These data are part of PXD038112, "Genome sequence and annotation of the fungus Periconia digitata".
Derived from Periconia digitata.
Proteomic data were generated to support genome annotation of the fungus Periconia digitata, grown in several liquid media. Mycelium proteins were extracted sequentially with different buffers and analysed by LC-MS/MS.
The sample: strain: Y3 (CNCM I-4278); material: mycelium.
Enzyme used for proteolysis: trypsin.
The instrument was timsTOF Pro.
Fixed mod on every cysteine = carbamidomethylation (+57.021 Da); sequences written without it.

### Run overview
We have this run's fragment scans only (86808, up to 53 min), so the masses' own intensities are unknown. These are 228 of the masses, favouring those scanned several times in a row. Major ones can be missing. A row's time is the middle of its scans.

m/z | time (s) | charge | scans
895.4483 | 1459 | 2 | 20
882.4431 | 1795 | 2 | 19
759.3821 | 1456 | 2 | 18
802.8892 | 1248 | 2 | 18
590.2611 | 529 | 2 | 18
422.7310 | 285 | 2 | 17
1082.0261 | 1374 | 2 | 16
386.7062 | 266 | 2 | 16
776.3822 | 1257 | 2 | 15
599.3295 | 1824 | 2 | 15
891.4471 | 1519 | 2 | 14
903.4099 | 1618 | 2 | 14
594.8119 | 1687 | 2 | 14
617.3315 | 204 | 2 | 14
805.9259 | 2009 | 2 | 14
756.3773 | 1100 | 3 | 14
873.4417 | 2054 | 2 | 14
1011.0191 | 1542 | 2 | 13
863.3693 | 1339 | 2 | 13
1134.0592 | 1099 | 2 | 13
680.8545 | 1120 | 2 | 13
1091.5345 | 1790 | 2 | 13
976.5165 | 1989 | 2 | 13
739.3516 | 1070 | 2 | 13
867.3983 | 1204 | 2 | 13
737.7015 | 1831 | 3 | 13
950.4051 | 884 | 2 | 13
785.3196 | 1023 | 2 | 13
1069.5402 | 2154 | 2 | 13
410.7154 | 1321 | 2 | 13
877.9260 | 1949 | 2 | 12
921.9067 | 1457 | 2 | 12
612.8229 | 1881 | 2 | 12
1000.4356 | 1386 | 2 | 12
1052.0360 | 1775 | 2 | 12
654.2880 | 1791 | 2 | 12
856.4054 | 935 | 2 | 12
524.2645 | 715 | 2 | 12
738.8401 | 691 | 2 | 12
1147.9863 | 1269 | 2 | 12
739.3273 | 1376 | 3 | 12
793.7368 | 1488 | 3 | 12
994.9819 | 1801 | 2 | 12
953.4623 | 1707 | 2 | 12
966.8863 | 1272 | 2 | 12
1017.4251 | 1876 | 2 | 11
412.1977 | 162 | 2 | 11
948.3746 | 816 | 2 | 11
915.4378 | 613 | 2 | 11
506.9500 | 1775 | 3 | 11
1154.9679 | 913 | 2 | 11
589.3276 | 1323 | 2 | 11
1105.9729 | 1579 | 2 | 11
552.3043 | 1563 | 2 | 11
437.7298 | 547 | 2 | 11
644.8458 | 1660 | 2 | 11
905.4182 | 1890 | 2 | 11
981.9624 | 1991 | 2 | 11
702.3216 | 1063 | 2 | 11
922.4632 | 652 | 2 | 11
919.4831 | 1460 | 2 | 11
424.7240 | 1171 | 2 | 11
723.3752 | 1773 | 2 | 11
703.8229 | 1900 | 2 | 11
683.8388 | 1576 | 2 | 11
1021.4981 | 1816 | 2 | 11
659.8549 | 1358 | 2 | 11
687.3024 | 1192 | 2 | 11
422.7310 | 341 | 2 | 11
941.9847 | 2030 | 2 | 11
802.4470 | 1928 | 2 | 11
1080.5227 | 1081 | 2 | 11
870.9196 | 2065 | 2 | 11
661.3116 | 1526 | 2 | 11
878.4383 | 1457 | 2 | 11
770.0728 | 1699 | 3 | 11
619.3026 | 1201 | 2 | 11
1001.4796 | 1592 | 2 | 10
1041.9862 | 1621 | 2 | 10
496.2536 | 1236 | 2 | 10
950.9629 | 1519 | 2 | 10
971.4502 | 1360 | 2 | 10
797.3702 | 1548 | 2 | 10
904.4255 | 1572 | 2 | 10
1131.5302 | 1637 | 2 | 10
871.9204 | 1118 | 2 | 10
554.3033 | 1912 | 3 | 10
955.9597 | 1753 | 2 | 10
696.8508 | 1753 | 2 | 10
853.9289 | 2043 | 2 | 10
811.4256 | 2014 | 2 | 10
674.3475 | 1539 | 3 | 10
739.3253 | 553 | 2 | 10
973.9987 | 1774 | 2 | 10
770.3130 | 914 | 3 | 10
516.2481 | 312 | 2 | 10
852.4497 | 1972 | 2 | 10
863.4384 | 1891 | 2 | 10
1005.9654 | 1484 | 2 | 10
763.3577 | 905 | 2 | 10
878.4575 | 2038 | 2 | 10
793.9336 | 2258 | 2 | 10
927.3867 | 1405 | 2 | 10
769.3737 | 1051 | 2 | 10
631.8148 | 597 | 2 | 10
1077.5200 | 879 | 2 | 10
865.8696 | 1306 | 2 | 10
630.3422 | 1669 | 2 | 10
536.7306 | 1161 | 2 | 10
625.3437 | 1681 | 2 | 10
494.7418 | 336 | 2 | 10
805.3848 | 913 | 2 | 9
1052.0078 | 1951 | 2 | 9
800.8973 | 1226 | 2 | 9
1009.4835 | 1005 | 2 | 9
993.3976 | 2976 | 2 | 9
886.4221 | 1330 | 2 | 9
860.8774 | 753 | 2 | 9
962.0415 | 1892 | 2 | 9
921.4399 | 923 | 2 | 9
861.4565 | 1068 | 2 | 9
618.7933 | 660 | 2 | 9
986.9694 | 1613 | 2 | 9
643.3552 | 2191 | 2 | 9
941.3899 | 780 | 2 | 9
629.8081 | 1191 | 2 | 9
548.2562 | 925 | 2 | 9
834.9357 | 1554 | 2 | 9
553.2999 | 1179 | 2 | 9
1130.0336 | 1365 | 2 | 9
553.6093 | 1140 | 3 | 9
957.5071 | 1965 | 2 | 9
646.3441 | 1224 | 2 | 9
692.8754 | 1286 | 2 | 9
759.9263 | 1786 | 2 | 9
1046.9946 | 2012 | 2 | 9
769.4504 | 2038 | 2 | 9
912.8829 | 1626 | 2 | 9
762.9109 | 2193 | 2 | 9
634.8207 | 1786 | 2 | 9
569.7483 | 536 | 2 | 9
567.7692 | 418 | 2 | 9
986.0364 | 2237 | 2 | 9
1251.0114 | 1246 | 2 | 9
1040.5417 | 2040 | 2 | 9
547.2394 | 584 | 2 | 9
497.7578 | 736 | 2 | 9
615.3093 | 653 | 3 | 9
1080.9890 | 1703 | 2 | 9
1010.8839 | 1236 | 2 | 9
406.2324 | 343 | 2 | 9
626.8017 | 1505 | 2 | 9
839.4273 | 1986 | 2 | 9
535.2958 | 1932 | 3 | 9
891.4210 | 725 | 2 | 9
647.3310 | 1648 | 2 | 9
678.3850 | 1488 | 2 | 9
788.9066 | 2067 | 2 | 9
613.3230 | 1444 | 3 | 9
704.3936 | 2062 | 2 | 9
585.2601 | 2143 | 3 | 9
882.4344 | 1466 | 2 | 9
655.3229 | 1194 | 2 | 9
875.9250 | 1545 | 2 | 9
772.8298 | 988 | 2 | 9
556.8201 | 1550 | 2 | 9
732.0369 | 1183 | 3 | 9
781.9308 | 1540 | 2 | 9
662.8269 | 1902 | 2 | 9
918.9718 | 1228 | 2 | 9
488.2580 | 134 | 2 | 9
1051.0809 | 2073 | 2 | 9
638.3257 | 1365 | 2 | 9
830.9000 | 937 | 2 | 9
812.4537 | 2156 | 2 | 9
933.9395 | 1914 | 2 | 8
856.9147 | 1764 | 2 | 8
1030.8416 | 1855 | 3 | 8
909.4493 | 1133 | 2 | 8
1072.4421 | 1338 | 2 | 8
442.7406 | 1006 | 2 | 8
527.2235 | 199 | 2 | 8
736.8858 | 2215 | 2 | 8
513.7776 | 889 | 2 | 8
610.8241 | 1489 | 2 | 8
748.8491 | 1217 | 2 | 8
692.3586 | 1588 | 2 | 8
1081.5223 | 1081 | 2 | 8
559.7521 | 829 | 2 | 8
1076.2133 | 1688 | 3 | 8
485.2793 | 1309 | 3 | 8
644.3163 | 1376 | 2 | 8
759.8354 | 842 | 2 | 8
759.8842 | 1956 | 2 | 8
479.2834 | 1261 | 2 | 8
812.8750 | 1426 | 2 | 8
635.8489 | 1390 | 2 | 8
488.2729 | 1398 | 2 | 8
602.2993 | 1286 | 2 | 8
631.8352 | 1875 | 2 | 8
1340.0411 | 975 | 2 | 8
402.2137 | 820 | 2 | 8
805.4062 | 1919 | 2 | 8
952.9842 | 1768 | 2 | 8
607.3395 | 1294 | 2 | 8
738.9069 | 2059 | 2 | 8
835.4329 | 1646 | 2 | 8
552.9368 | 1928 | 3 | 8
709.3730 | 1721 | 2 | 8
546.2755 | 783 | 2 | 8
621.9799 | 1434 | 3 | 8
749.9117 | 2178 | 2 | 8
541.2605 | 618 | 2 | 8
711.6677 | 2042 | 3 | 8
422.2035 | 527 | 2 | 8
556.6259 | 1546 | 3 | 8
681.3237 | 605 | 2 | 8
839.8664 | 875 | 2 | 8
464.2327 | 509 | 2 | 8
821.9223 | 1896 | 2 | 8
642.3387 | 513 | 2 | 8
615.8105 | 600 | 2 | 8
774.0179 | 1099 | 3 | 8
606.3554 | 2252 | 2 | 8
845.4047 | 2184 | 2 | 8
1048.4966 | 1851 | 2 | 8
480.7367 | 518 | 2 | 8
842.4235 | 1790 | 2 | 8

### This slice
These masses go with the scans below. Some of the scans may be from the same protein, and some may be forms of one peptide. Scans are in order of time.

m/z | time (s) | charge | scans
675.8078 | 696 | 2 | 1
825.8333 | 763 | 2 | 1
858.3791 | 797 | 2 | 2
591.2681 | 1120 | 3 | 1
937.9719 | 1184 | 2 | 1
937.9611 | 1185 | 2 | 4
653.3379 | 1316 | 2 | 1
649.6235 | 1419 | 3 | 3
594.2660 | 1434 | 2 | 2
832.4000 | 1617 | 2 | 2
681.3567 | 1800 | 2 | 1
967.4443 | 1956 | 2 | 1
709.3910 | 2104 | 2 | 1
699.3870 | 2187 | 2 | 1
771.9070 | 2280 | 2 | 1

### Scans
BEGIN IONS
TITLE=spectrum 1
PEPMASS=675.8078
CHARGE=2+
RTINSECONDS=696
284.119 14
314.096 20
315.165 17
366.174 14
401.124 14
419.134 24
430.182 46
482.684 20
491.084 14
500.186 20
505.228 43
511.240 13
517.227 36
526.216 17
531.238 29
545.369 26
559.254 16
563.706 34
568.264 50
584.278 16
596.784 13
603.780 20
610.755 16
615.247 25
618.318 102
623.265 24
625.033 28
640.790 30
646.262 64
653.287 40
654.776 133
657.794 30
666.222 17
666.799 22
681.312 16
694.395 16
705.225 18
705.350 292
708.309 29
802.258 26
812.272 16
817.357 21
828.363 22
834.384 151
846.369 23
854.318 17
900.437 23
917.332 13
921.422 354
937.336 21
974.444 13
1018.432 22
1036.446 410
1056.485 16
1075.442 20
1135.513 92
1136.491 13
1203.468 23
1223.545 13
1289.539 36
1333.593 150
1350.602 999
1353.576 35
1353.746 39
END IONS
Explained peaks:
  505.228 y4
  618.318 y5 +L
  705.350 y6 +S
  834.384 y7 +E
  921.422 y8 +S
  1036.446 y9 +D
  1135.513 y10 +V
  568.264 y10 2+
  315.165 b4
  430.182 b5 +D
  517.227 b6 +S
  646.262 b7 +E
  846.369 b9 +SL
  1075.442 b11 +ND
  817.357 y7-NH3
  1018.432 y9-H2O
  559.254 y10-H2O 2+
  828.363 b9-H2O
  666.799 precursor-H2O 2+
  1350.602 precursor
Best candidate: AGSVDSESLNDTR, probability 99%
Source protein: Uncharacterized protein (PDIGIT_LOCUS13588, A0A9W4UTF6)

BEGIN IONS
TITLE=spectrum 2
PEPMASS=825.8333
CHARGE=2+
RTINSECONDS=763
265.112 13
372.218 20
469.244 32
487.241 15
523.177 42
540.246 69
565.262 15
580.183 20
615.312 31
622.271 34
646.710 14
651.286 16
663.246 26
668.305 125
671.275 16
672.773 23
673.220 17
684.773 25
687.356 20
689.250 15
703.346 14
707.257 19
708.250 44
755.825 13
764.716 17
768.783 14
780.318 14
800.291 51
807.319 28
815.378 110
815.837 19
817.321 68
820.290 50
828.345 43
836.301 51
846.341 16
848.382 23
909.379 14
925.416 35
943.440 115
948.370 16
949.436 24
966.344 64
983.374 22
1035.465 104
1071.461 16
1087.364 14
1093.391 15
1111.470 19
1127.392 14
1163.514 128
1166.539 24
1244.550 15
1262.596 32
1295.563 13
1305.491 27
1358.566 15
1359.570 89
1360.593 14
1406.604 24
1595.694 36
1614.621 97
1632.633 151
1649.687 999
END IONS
Explained peaks:
  540.246 y4
  668.305 y5 +Q
  815.378 y6 +F
  943.440 y7 +Q
  622.271 y10 2+ +DGQ
  1358.566 y11 +D
  523.177 b4
  580.183 b5 +G
  708.250 b6 +Q
  836.301 b7 +Q
  983.374 b8 +F
  651.286 y5-NH3
  1111.470 y9-NH3
  671.275 y11-NH3 2+
  966.344 b8-NH3
  817.321 precursor-NH3 2+
Best candidate: EYDDGQQFQQQQH, probability 99%
Source protein: Uncharacterized protein (PDIGIT_LOCUS13588, A0A9W4UTF6)

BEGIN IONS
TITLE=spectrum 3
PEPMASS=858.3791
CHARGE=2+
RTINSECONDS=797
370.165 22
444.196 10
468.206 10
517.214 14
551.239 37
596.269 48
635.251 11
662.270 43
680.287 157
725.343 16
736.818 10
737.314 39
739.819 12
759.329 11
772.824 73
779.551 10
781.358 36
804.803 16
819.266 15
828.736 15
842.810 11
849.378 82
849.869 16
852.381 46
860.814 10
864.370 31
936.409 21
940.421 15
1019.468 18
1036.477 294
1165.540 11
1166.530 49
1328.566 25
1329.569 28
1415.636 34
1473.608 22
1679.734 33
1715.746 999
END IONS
Explained peaks:
  596.269 y6
  781.358 y9 +GGA
  852.381 y10 +A
  1036.477 y12 +PS
  1165.540 y13 +E
  1328.566 y14 +Y
  1415.636 y15 +S
  736.818 y16 2+ +G
  551.239 b6
  680.287 b7 +E
  864.370 b9 +PS
  1019.468 y12-NH3
  370.165 b5-H2O
  662.270 b7-H2O
  759.329 b8-H2O
  849.378 precursor-H2O 2+
  849.869 precursor-NH3 2+
  1715.746 precursor
  1329.569 y14 isotope
Best candidate: TAAGSYEPSAGGAGGYSGR, probability 90%
Source protein: Uncharacterized protein (PDIGIT_LOCUS13588, A0A9W4UTF6)

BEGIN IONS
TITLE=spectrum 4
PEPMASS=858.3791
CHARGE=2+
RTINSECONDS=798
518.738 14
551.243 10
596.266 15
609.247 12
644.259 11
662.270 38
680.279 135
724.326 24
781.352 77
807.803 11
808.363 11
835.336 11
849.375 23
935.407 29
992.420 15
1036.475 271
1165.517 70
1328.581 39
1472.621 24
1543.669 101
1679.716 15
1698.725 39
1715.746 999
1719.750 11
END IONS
The same precursor as scan 3 and at about the same time. Recurring here: that scan's b6, b7, y6, y9, y12, y13 and y14.
Explained peaks:
  596.266 y6
  724.326 y8 +GA
  781.352 y9 +G
  1036.475 y12 +PSA
  518.738 y12 2+
  1165.517 y13 +E
  1328.581 y14 +Y
  1472.621 y16 +GS
  1543.669 y17 +A
  551.243 b6
  680.279 b7 +E
  935.407 b10 +PSA
  992.420 b11 +G
  662.270 b7-H2O
  849.375 precursor-H2O 2+
  1715.746 precursor
Best candidate: TAAGSYEPSAGGAGGYSGR, probability 90%
Source protein: Uncharacterized protein (PDIGIT_LOCUS13588, A0A9W4UTF6)

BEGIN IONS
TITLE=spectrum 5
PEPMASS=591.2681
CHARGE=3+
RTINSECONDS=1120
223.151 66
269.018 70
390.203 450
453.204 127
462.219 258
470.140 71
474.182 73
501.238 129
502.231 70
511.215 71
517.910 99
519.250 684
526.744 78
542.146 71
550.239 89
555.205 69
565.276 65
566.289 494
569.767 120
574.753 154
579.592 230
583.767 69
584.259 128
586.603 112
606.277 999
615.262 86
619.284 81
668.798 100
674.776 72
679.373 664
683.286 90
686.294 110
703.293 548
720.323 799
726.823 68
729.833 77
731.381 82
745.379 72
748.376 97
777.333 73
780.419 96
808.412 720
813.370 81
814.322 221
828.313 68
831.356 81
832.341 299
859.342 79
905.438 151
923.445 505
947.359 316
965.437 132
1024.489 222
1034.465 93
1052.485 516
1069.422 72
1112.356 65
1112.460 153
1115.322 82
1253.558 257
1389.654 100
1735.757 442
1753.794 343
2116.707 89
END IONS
Explained peaks:
  390.203 y3 +SQR
  519.250 y4 +E
  606.277 y5 +S
  720.323 y6 +N
  453.204 b4
  566.289 b5 +L
  679.373 b6 +L
  808.412 b7 +E
  923.445 b8 +D
  462.219 b8 2+
  1052.485 b9 +E
  526.744 b9 2+
  583.767 b10 2+ +N
  1253.558 b11 +S
  501.238 y4-H2O
  502.231 y4-NH3
  703.293 y6-NH3
  831.356 y7-H2O
  832.341 y7-NH3
  947.359 y8-NH3
  474.182 y8-NH3 2+
  905.438 b8-H2O
  1034.465 b9-H2O
  574.753 b10-H2O 2+
  683.286 b12-NH3 2+
  780.419 a7
  1024.489 a9
Best candidate: SDIHLLEDENSESQR, probability 99%
Source protein: Protein kinase domain-containing protein (PDIGIT_LOCUS13654, A0A9W4UPD4)

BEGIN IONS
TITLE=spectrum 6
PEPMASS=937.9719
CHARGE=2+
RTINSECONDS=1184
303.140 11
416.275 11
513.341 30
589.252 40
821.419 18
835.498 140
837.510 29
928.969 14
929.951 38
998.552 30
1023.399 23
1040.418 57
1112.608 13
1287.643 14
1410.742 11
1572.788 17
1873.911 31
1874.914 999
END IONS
Explained peaks:
  513.341 y5
  835.498 y9
  998.552 y10 +Y
  1112.608 y11 +N
  1572.788 y16
  589.252 b6
  1040.418 b10
  821.419 y17-H2O 2+
  1023.399 b10-NH3
  1874.914 precursor
Best candidate: NTSSAQSSNYPGPAPVGIK, probability 90%
Source protein: Uncharacterized protein (PDIGIT_LOCUS13588, A0A9W4UTF6)

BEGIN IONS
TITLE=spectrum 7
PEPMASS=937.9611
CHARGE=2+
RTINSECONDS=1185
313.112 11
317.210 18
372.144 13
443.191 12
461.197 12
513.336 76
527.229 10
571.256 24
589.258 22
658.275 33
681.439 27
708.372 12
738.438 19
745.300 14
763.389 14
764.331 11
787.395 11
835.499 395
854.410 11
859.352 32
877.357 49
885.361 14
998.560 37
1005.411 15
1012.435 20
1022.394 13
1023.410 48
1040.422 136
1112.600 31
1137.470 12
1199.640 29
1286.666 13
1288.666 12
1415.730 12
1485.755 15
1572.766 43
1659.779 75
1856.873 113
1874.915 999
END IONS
Same precursor as scan 6 and at about the same time. Shared peaks include scan 6's b6, b10, y5, y9, y10 and y11.
Explained peaks:
  513.336 y5
  738.438 y8 +GPA
  835.499 y9 +P
  998.560 y10 +Y
  1112.600 y11 +N
  1199.640 y12 +S
  1286.666 y13 +S
  1485.755 y15 +AQ
  461.197 b5
  589.258 b6 +Q
  877.357 b9 +SSN
  1040.422 b10 +Y
  1137.470 b11 +P
  372.144 b4-H2O
  443.191 b5-H2O
  658.275 b7-H2O
  745.300 b8-H2O
  859.352 b9-H2O
  1023.410 b10-NH3
  1874.915 precursor
Best candidate: NTSSAQSSNYPGPAPVGIK, probability 99%
Source protein: Uncharacterized protein (PDIGIT_LOCUS13588, A0A9W4UTF6)

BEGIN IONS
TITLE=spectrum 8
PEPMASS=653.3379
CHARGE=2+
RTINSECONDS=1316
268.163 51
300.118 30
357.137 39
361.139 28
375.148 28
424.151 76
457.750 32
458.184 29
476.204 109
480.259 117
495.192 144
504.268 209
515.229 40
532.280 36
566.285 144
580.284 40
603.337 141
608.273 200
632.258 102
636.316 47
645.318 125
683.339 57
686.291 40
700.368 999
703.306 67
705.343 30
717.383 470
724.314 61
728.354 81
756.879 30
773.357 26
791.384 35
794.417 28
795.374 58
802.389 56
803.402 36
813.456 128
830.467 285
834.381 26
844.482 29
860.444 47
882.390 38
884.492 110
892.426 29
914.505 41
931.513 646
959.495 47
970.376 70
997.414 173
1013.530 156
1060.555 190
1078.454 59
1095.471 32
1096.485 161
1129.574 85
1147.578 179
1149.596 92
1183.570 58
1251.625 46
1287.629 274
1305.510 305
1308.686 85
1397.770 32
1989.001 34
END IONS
Explained peaks:
  504.268 y4
  603.337 y5 +V
  717.383 y6 +N
  830.467 y7 +L
  931.513 y8 +T
  1060.555 y9 +E
  1147.578 y10 +S
  375.148 b4
  802.389 b8
  457.750 y8-NH3 2+
  1129.574 y10-H2O
  357.137 b4-H2O
  458.184 b5-H2O
  686.291 b7-NH3
Best candidate: SASETLNVELSR, probability 90%
Source protein: Protein kinase domain-containing protein (PDIGIT_LOCUS13654, A0A9W4UPD4)

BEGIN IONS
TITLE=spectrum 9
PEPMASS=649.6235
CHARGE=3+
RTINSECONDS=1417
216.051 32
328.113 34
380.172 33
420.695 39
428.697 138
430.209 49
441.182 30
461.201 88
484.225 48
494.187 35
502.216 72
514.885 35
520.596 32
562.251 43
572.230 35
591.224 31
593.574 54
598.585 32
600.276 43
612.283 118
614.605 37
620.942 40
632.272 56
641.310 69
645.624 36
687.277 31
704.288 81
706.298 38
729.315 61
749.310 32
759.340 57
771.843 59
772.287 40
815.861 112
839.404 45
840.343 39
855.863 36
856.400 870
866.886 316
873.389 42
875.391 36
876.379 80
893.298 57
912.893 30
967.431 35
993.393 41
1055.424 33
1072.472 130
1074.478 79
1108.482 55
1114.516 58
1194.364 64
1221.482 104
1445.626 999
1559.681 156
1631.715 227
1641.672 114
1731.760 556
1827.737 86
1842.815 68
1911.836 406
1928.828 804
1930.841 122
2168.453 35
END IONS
Explained peaks:
  612.283 y5
  759.340 y6 +F
  380.172 y6 2+
  856.400 y7 +P
  428.697 y7 2+
  1072.472 y9 +SE
  1445.626 y12 +PFE
  1559.681 y13 +N
  815.861 y14 2+ +A
  1731.760 y15 +T
  502.216 b5
  875.391 b8 +PFE
  967.431 y8-H2O
  484.225 y8-H2O 2+
  771.843 y13-NH3 2+
  1842.815 y16-NH3
  729.315 b7-NH3
  430.209 ANPF internal
  461.201 PFES internal
Best candidate: SQTANPFESEPFGNEHR, probability 99%
Source protein: Uncharacterized protein (PDIGIT_LOCUS13588, A0A9W4UTF6)

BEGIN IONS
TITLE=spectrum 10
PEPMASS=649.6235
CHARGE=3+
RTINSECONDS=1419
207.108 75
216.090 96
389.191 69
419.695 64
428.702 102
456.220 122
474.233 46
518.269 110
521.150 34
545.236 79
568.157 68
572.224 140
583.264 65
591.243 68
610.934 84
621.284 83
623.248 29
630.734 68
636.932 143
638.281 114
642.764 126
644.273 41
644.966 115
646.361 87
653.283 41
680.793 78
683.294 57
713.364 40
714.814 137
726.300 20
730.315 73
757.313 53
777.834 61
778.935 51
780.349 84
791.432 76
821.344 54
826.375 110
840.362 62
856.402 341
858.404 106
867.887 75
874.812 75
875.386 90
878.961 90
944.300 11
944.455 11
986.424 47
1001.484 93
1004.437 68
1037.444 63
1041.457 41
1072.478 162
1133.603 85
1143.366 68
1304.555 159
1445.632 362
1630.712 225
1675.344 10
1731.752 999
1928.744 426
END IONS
Same precursor as scan 9 and at about the same time. The peaks in common include that scan's b8, y7, y7 2+, y9, y12 and y15.
Explained peaks:
  856.402 y7
  428.702 y7 2+
  1072.478 y9 +SE
  1445.632 y12 +PFE
  780.349 y13 2+ +N
  1630.712 y14 +A
  1731.752 y15 +T
  875.386 b8
  419.695 y7-H2O 2+
  714.814 y12-NH3 2+
  545.236 PFGNE internal
Best candidate: SQTANPFESEPFGNEHR, probability 90%
Source protein: Uncharacterized protein (PDIGIT_LOCUS13588, A0A9W4UTF6)

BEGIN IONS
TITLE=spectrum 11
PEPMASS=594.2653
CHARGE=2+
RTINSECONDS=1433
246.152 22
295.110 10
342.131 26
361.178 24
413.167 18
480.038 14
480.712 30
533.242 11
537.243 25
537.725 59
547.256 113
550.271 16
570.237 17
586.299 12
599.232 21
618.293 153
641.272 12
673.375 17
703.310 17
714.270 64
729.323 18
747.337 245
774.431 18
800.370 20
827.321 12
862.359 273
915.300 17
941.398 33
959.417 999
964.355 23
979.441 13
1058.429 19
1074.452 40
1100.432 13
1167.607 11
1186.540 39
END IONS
Explained peaks:
  246.152 y2 +AR
  361.178 y3 +D
  547.256 y4 +W
  618.293 y5 +A
  747.337 y6 +E
  862.359 y7 +D
  959.417 y8 +P
  1074.452 y9 +D
  537.725 y9 2+
  570.237 b5
  641.272 b6 +A
  729.323 y6-H2O
  941.398 y8-H2O
  714.270 PDEAWD internal
Best candidate: LDPDEAWDAR, probability 99%
Source protein: Uncharacterized protein (PDIGIT_LOCUS13588, A0A9W4UTF6)

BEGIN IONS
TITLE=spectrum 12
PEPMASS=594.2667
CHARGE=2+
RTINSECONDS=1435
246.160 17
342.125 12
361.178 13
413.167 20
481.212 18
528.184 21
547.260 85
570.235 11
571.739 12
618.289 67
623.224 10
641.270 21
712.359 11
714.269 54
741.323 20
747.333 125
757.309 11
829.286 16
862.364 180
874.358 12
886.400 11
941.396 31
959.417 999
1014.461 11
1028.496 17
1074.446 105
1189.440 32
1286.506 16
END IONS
The same precursor as scan 11 and at about the same time. Recurring here: scan 11's b6, y3, y4, y5, y6, y7, y8 and y9.
Explained peaks:
  246.160 y2 +AR
  361.178 y3 +D
  547.260 y4 +W
  618.289 y5 +A
  747.333 y6 +E
  862.364 y7 +D
  959.417 y8 +P
  1074.446 y9 +D
  570.235 b5
  641.270 b6 +A
  941.396 y8-H2O
  342.125 PDE internal
  714.269 PDEAWD internal
Best candidate: LDPDEAWDAR, probability 99%
Source protein: Uncharacterized protein (PDIGIT_LOCUS13588, A0A9W4UTF6)

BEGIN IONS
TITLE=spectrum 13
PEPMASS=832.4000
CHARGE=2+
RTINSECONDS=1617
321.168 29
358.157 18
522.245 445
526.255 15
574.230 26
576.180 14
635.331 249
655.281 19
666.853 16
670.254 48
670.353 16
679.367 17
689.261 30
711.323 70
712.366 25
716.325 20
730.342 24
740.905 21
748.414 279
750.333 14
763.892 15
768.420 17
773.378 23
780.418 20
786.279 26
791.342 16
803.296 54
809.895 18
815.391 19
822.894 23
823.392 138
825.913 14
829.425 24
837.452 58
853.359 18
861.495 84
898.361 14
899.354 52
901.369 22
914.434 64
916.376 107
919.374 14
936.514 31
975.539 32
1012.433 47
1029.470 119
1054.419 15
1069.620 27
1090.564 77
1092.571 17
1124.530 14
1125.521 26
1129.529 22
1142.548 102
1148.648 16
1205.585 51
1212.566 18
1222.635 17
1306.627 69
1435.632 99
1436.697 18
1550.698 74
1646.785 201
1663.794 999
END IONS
Explained peaks:
  321.168 y3 +SSK
  522.245 y5 +SN
  635.331 y6 +I
  748.414 y7 +L
  861.495 y8 +L
  975.539 y9 +N
  1090.564 y10 +D
  1205.585 y11 +D
  1306.627 y12 +T
  1550.698 y14 +DE
  358.157 b3 +LDE
  574.230 b5 +TD
  689.261 b6 +D
  803.296 b7 +N
  916.376 b8 +L
  1029.470 b9 +L
  1142.548 b10 +I
  786.279 b7-NH3
  898.361 b8-H2O
  899.354 b8-NH3
  1012.433 b9-NH3
  1124.530 b10-H2O
  1125.521 b10-NH3
  1212.566 b11-NH3
  823.392 precursor-H2O 2+
  1663.794 precursor
Best candidate: LDETDDNLLISNSSK, probability 99%
Source protein: Protein kinase domain-containing protein (PDIGIT_LOCUS13654, A0A9W4UPD4)

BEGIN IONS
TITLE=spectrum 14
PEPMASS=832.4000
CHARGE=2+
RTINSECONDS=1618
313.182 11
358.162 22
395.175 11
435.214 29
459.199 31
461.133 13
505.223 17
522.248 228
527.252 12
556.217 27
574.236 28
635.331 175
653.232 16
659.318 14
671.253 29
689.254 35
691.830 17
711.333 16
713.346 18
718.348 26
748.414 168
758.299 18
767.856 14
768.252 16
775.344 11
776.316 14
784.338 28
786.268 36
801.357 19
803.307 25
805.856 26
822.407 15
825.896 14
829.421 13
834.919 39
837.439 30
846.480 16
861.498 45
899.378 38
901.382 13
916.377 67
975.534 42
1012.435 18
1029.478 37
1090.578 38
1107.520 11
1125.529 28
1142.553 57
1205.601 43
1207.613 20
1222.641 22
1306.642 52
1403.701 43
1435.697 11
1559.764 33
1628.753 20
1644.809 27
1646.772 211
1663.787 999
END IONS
Same precursor as scan 13 and at about the same time. Recurring here: scan 13's y5, y6, y7, y8, y9, y10, y11 and y12.
Explained peaks:
  435.214 y4
  522.248 y5 +S
  635.331 y6 +I
  748.414 y7 +L
  861.498 y8 +L
  975.534 y9 +N
  1090.578 y10 +D
  1205.601 y11 +D
  1306.642 y12 +T
  1435.697 y13 +E
  718.348 y13 2+
  358.162 b3 +LDE
  574.236 b5 +TD
  689.254 b6 +D
  803.307 b7 +N
  916.377 b8 +L
  1029.478 b9 +L
  1142.553 b10 +I
  505.223 y5-NH3
  556.217 b5-H2O
  671.253 b6-H2O
  786.268 b7-NH3
  899.378 b8-NH3
  1012.435 b9-NH3
  1125.529 b10-NH3
  1663.787 precursor
Best candidate: LDETDDNLLISNSSK, probability 99%
Source protein: Protein kinase domain-containing protein (PDIGIT_LOCUS13654, A0A9W4UPD4)

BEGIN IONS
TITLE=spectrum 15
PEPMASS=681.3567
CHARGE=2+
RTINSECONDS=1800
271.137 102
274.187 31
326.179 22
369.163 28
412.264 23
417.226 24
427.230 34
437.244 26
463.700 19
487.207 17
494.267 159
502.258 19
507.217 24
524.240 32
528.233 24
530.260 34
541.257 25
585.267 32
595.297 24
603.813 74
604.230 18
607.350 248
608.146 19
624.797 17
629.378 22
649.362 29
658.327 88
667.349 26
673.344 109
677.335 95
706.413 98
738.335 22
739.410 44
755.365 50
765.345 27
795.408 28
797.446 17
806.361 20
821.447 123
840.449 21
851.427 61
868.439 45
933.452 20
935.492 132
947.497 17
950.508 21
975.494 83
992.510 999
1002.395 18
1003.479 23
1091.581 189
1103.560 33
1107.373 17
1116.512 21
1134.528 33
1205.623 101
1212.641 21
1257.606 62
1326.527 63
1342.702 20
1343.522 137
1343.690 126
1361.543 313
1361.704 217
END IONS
Explained peaks:
  274.187 y2 +VR
  437.244 y3 +Y
  494.267 y4 +G
  607.350 y5 +L
  706.413 y6 +V
  821.447 y7 +D
  935.492 y8 +N
  992.510 y9 +G
  1091.581 y10 +V
  1205.623 y11 +N
  271.137 b3 +GVN
  427.230 b5 +VG
  755.365 b8 +NDV
  868.439 b9 +L
  975.494 y9-NH3
  524.240 b6-NH3
  738.335 b8-NH3
  851.427 b9-NH3
  840.449 a9
  1361.704 precursor
Best candidate: GVNVGNDVLGYVR, probability 99%
Source protein: Protein kinase domain-containing protein (PDIGIT_LOCUS13654, A0A9W4UPD4)

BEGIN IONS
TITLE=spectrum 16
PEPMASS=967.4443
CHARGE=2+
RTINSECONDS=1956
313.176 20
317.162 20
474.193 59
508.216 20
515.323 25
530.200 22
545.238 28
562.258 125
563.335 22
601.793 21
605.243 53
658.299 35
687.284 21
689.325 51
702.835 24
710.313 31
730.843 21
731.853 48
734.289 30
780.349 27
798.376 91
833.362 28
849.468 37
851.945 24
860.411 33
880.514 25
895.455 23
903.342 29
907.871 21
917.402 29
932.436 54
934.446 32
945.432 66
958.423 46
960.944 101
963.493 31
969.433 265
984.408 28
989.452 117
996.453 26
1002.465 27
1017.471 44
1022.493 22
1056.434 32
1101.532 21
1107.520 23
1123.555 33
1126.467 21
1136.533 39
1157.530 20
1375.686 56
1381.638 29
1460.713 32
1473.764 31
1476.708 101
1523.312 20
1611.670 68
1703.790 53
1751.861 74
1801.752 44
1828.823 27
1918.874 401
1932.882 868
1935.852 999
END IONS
Explained peaks:
  605.243 y5
  734.289 y6 +E
  833.362 y7 +V
  932.436 y8 +V
  989.452 y9 +G
  1136.533 y10 +F
  1460.713 y14
  730.843 y14 2+
  474.193 b4
  798.376 b8
  945.432 b9 +F
  1002.465 b10 +G
  1101.532 b11 +V
  317.162 a3
  958.423 precursor-H2O 2+
Best candidate: ACLEGPVAFGVVEGEDER, probability 90%
Source protein: Protein kinase domain-containing protein (PDIGIT_LOCUS13654, A0A9W4UPD4)

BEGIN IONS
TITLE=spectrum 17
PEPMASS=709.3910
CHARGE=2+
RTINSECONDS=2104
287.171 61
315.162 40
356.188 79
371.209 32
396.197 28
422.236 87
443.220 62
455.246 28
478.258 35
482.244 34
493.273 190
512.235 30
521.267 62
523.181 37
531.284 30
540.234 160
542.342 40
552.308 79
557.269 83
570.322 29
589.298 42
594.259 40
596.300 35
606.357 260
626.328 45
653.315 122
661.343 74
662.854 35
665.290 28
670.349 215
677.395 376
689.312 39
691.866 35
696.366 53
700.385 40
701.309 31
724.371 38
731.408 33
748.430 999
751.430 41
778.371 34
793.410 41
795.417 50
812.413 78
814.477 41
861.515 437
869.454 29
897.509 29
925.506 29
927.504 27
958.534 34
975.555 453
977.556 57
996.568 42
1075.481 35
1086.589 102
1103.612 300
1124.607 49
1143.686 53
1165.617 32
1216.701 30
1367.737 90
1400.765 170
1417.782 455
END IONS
Explained peaks:
  422.236 y3 +QFK
  493.273 y4 +A
  606.357 y5 +L
  677.395 y6 +A
  748.430 y7 +A
  861.515 y8 +L
  975.555 y9 +N
  1103.612 y10 +Q
  552.308 y10 2+
  1216.701 y11 +L
  315.162 b4
  443.220 b5 +Q
  557.269 b6 +N
  670.349 b7 +L
  812.413 b9 +AA
  925.506 b10 +L
  1124.607 b12 +AQ
  731.408 y7-NH3
  958.534 y9-NH3
  1086.589 y10-NH3
  540.234 b6-NH3
  653.315 b7-NH3
  287.171 a4
  897.509 a10
  700.385 precursor-H2O 2+
  356.188 LQN internal
Best candidate: SGGLQNLAALAQFK, probability 99%
Source protein: Protein kinase domain-containing protein (PDIGIT_LOCUS13654, A0A9W4UPD4)

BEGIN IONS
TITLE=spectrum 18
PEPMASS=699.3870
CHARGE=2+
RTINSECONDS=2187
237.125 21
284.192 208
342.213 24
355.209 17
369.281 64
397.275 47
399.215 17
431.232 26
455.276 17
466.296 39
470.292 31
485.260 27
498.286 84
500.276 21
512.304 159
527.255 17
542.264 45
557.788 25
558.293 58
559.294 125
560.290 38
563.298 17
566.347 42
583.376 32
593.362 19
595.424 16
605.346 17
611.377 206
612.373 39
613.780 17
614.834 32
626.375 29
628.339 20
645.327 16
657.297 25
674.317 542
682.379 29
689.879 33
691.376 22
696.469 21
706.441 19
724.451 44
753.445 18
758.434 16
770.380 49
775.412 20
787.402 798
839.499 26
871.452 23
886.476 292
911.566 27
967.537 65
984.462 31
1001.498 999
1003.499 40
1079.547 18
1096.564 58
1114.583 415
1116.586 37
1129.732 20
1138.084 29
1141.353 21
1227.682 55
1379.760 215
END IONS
Explained peaks:
  431.232 y3 +QQR
  559.294 y4 +Q
  674.317 y5 +D
  787.402 y6 +L
  886.476 y7 +V
  1001.498 y8 +D
  1114.583 y9 +L
  557.788 y9 2+
  1227.682 y10 +L
  284.192 b3 +GLL
  397.275 b4 +L
  512.304 b5 +D
  611.377 b6 +V
  724.451 b7 +L
  839.499 b8 +D
  967.537 b9 +Q
  542.264 y4-NH3
  657.297 y5-NH3
  770.380 y6-NH3
  984.462 y8-NH3
  1096.564 y9-H2O
  593.362 b6-H2O
  706.441 b7-H2O
  369.281 a4
  583.376 a6
Best candidate: GLLLDVLDQQQR, probability 99%
Source protein: Protein kinase domain-containing protein (PDIGIT_LOCUS13654, A0A9W4UPD4)

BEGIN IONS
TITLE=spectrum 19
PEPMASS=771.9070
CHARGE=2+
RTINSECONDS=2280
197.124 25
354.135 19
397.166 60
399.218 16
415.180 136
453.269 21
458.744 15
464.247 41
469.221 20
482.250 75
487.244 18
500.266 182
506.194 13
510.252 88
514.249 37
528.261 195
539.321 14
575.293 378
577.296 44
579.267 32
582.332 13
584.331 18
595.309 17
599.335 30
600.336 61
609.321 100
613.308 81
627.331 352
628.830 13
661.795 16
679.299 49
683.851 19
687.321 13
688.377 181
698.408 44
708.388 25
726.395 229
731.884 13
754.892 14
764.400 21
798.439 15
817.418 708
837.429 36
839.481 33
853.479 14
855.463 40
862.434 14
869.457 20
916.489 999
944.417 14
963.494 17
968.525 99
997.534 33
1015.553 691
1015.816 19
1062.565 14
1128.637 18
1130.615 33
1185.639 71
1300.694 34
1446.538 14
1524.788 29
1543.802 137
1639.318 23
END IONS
Explained peaks:
  575.293 y5
  688.377 y6 +L
  817.418 y7 +E
  916.489 y8 +V
  458.744 y8 2+
  1015.553 y9 +V
  1128.637 y10 +L
  1300.694 y12 +DG
  415.180 b4
  528.261 b5 +L
  627.331 b6 +V
  726.395 b7 +V
  968.525 b9 +EL
  997.534 y9-H2O
  584.331 y11-H2O 2+
  397.166 b4-H2O
  510.252 b5-H2O
  609.321 b6-H2O
  708.388 b7-H2O
  837.429 b8-H2O
  500.266 a5
  599.335 a6
  698.408 a7
  399.218 LDGL internal
Best candidate: ELDGLVVELPAMTR, probability 99%
Source protein: 2Fe-2S ferredoxin-type domain-containing protein (PDIGIT_LOCUS3100, A0A9W4U575)

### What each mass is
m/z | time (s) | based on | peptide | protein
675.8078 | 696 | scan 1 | AGSVDSESLNDTR | Uncharacterized protein (A0A9W4UTF6)
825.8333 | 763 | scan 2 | EYDDGQQFQQQQH | Uncharacterized protein (A0A9W4UTF6)
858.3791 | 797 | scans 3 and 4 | TAAGSYEPSAGGAGGYSGR | Uncharacterized protein (A0A9W4UTF6)
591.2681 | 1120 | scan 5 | SDIHLLEDENSESQR | Protein kinase domain-containing protein (A0A9W4UPD4)
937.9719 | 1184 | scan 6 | NTSSAQSSNYPGPAPVGIK | Uncharacterized protein (A0A9W4UTF6)
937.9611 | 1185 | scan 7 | NTSSAQSSNYPGPAPVGIK | Uncharacterized protein (A0A9W4UTF6)
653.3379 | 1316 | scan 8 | SASETLNVELSR | Protein kinase domain-containing protein (A0A9W4UPD4)
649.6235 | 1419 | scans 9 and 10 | SQTANPFESEPFGNEHR | Uncharacterized protein (A0A9W4UTF6)
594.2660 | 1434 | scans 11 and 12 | LDPDEAWDAR | Uncharacterized protein (A0A9W4UTF6)
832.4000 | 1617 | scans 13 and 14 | LDETDDNLLISNSSK | Protein kinase domain-containing protein (A0A9W4UPD4)
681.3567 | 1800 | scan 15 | GVNVGNDVLGYVR | Protein kinase domain-containing protein (A0A9W4UPD4)
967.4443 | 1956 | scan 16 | ACLEGPVAFGVVEGEDER | Protein kinase domain-containing protein (A0A9W4UPD4)
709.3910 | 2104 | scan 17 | SGGLQNLAALAQFK | Protein kinase domain-containing protein (A0A9W4UPD4)
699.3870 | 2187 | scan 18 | GLLLDVLDQQQR | Protein kinase domain-containing protein (A0A9W4UPD4)
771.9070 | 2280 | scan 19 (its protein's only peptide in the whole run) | ELDGLVVELPAMTR | 2Fe-2S ferredoxin-type domain-containing protein (A0A9W4U575) (rests on one peptide)

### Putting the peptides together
- Scans 1, 2, 3, 4, 6, 7, 9, 10, 11 and 12: 6 peptides of Uncharacterized protein (PDIGIT_LOCUS13588, A0A9W4UTF6). These scans cover residues 46-64, 81-99, 105-114, 139-155, 164-176 and 226-238 of its 246 residues.
- Scans 5, 8, 13, 14, 15, 16, 17 and 18: 7 peptides of Protein kinase domain-containing protein (PDIGIT_LOCUS13654, A0A9W4UPD4). These scans cover residues 28-54, 253-266, 290-316, 618-630 and 643-660 of its 685 residues.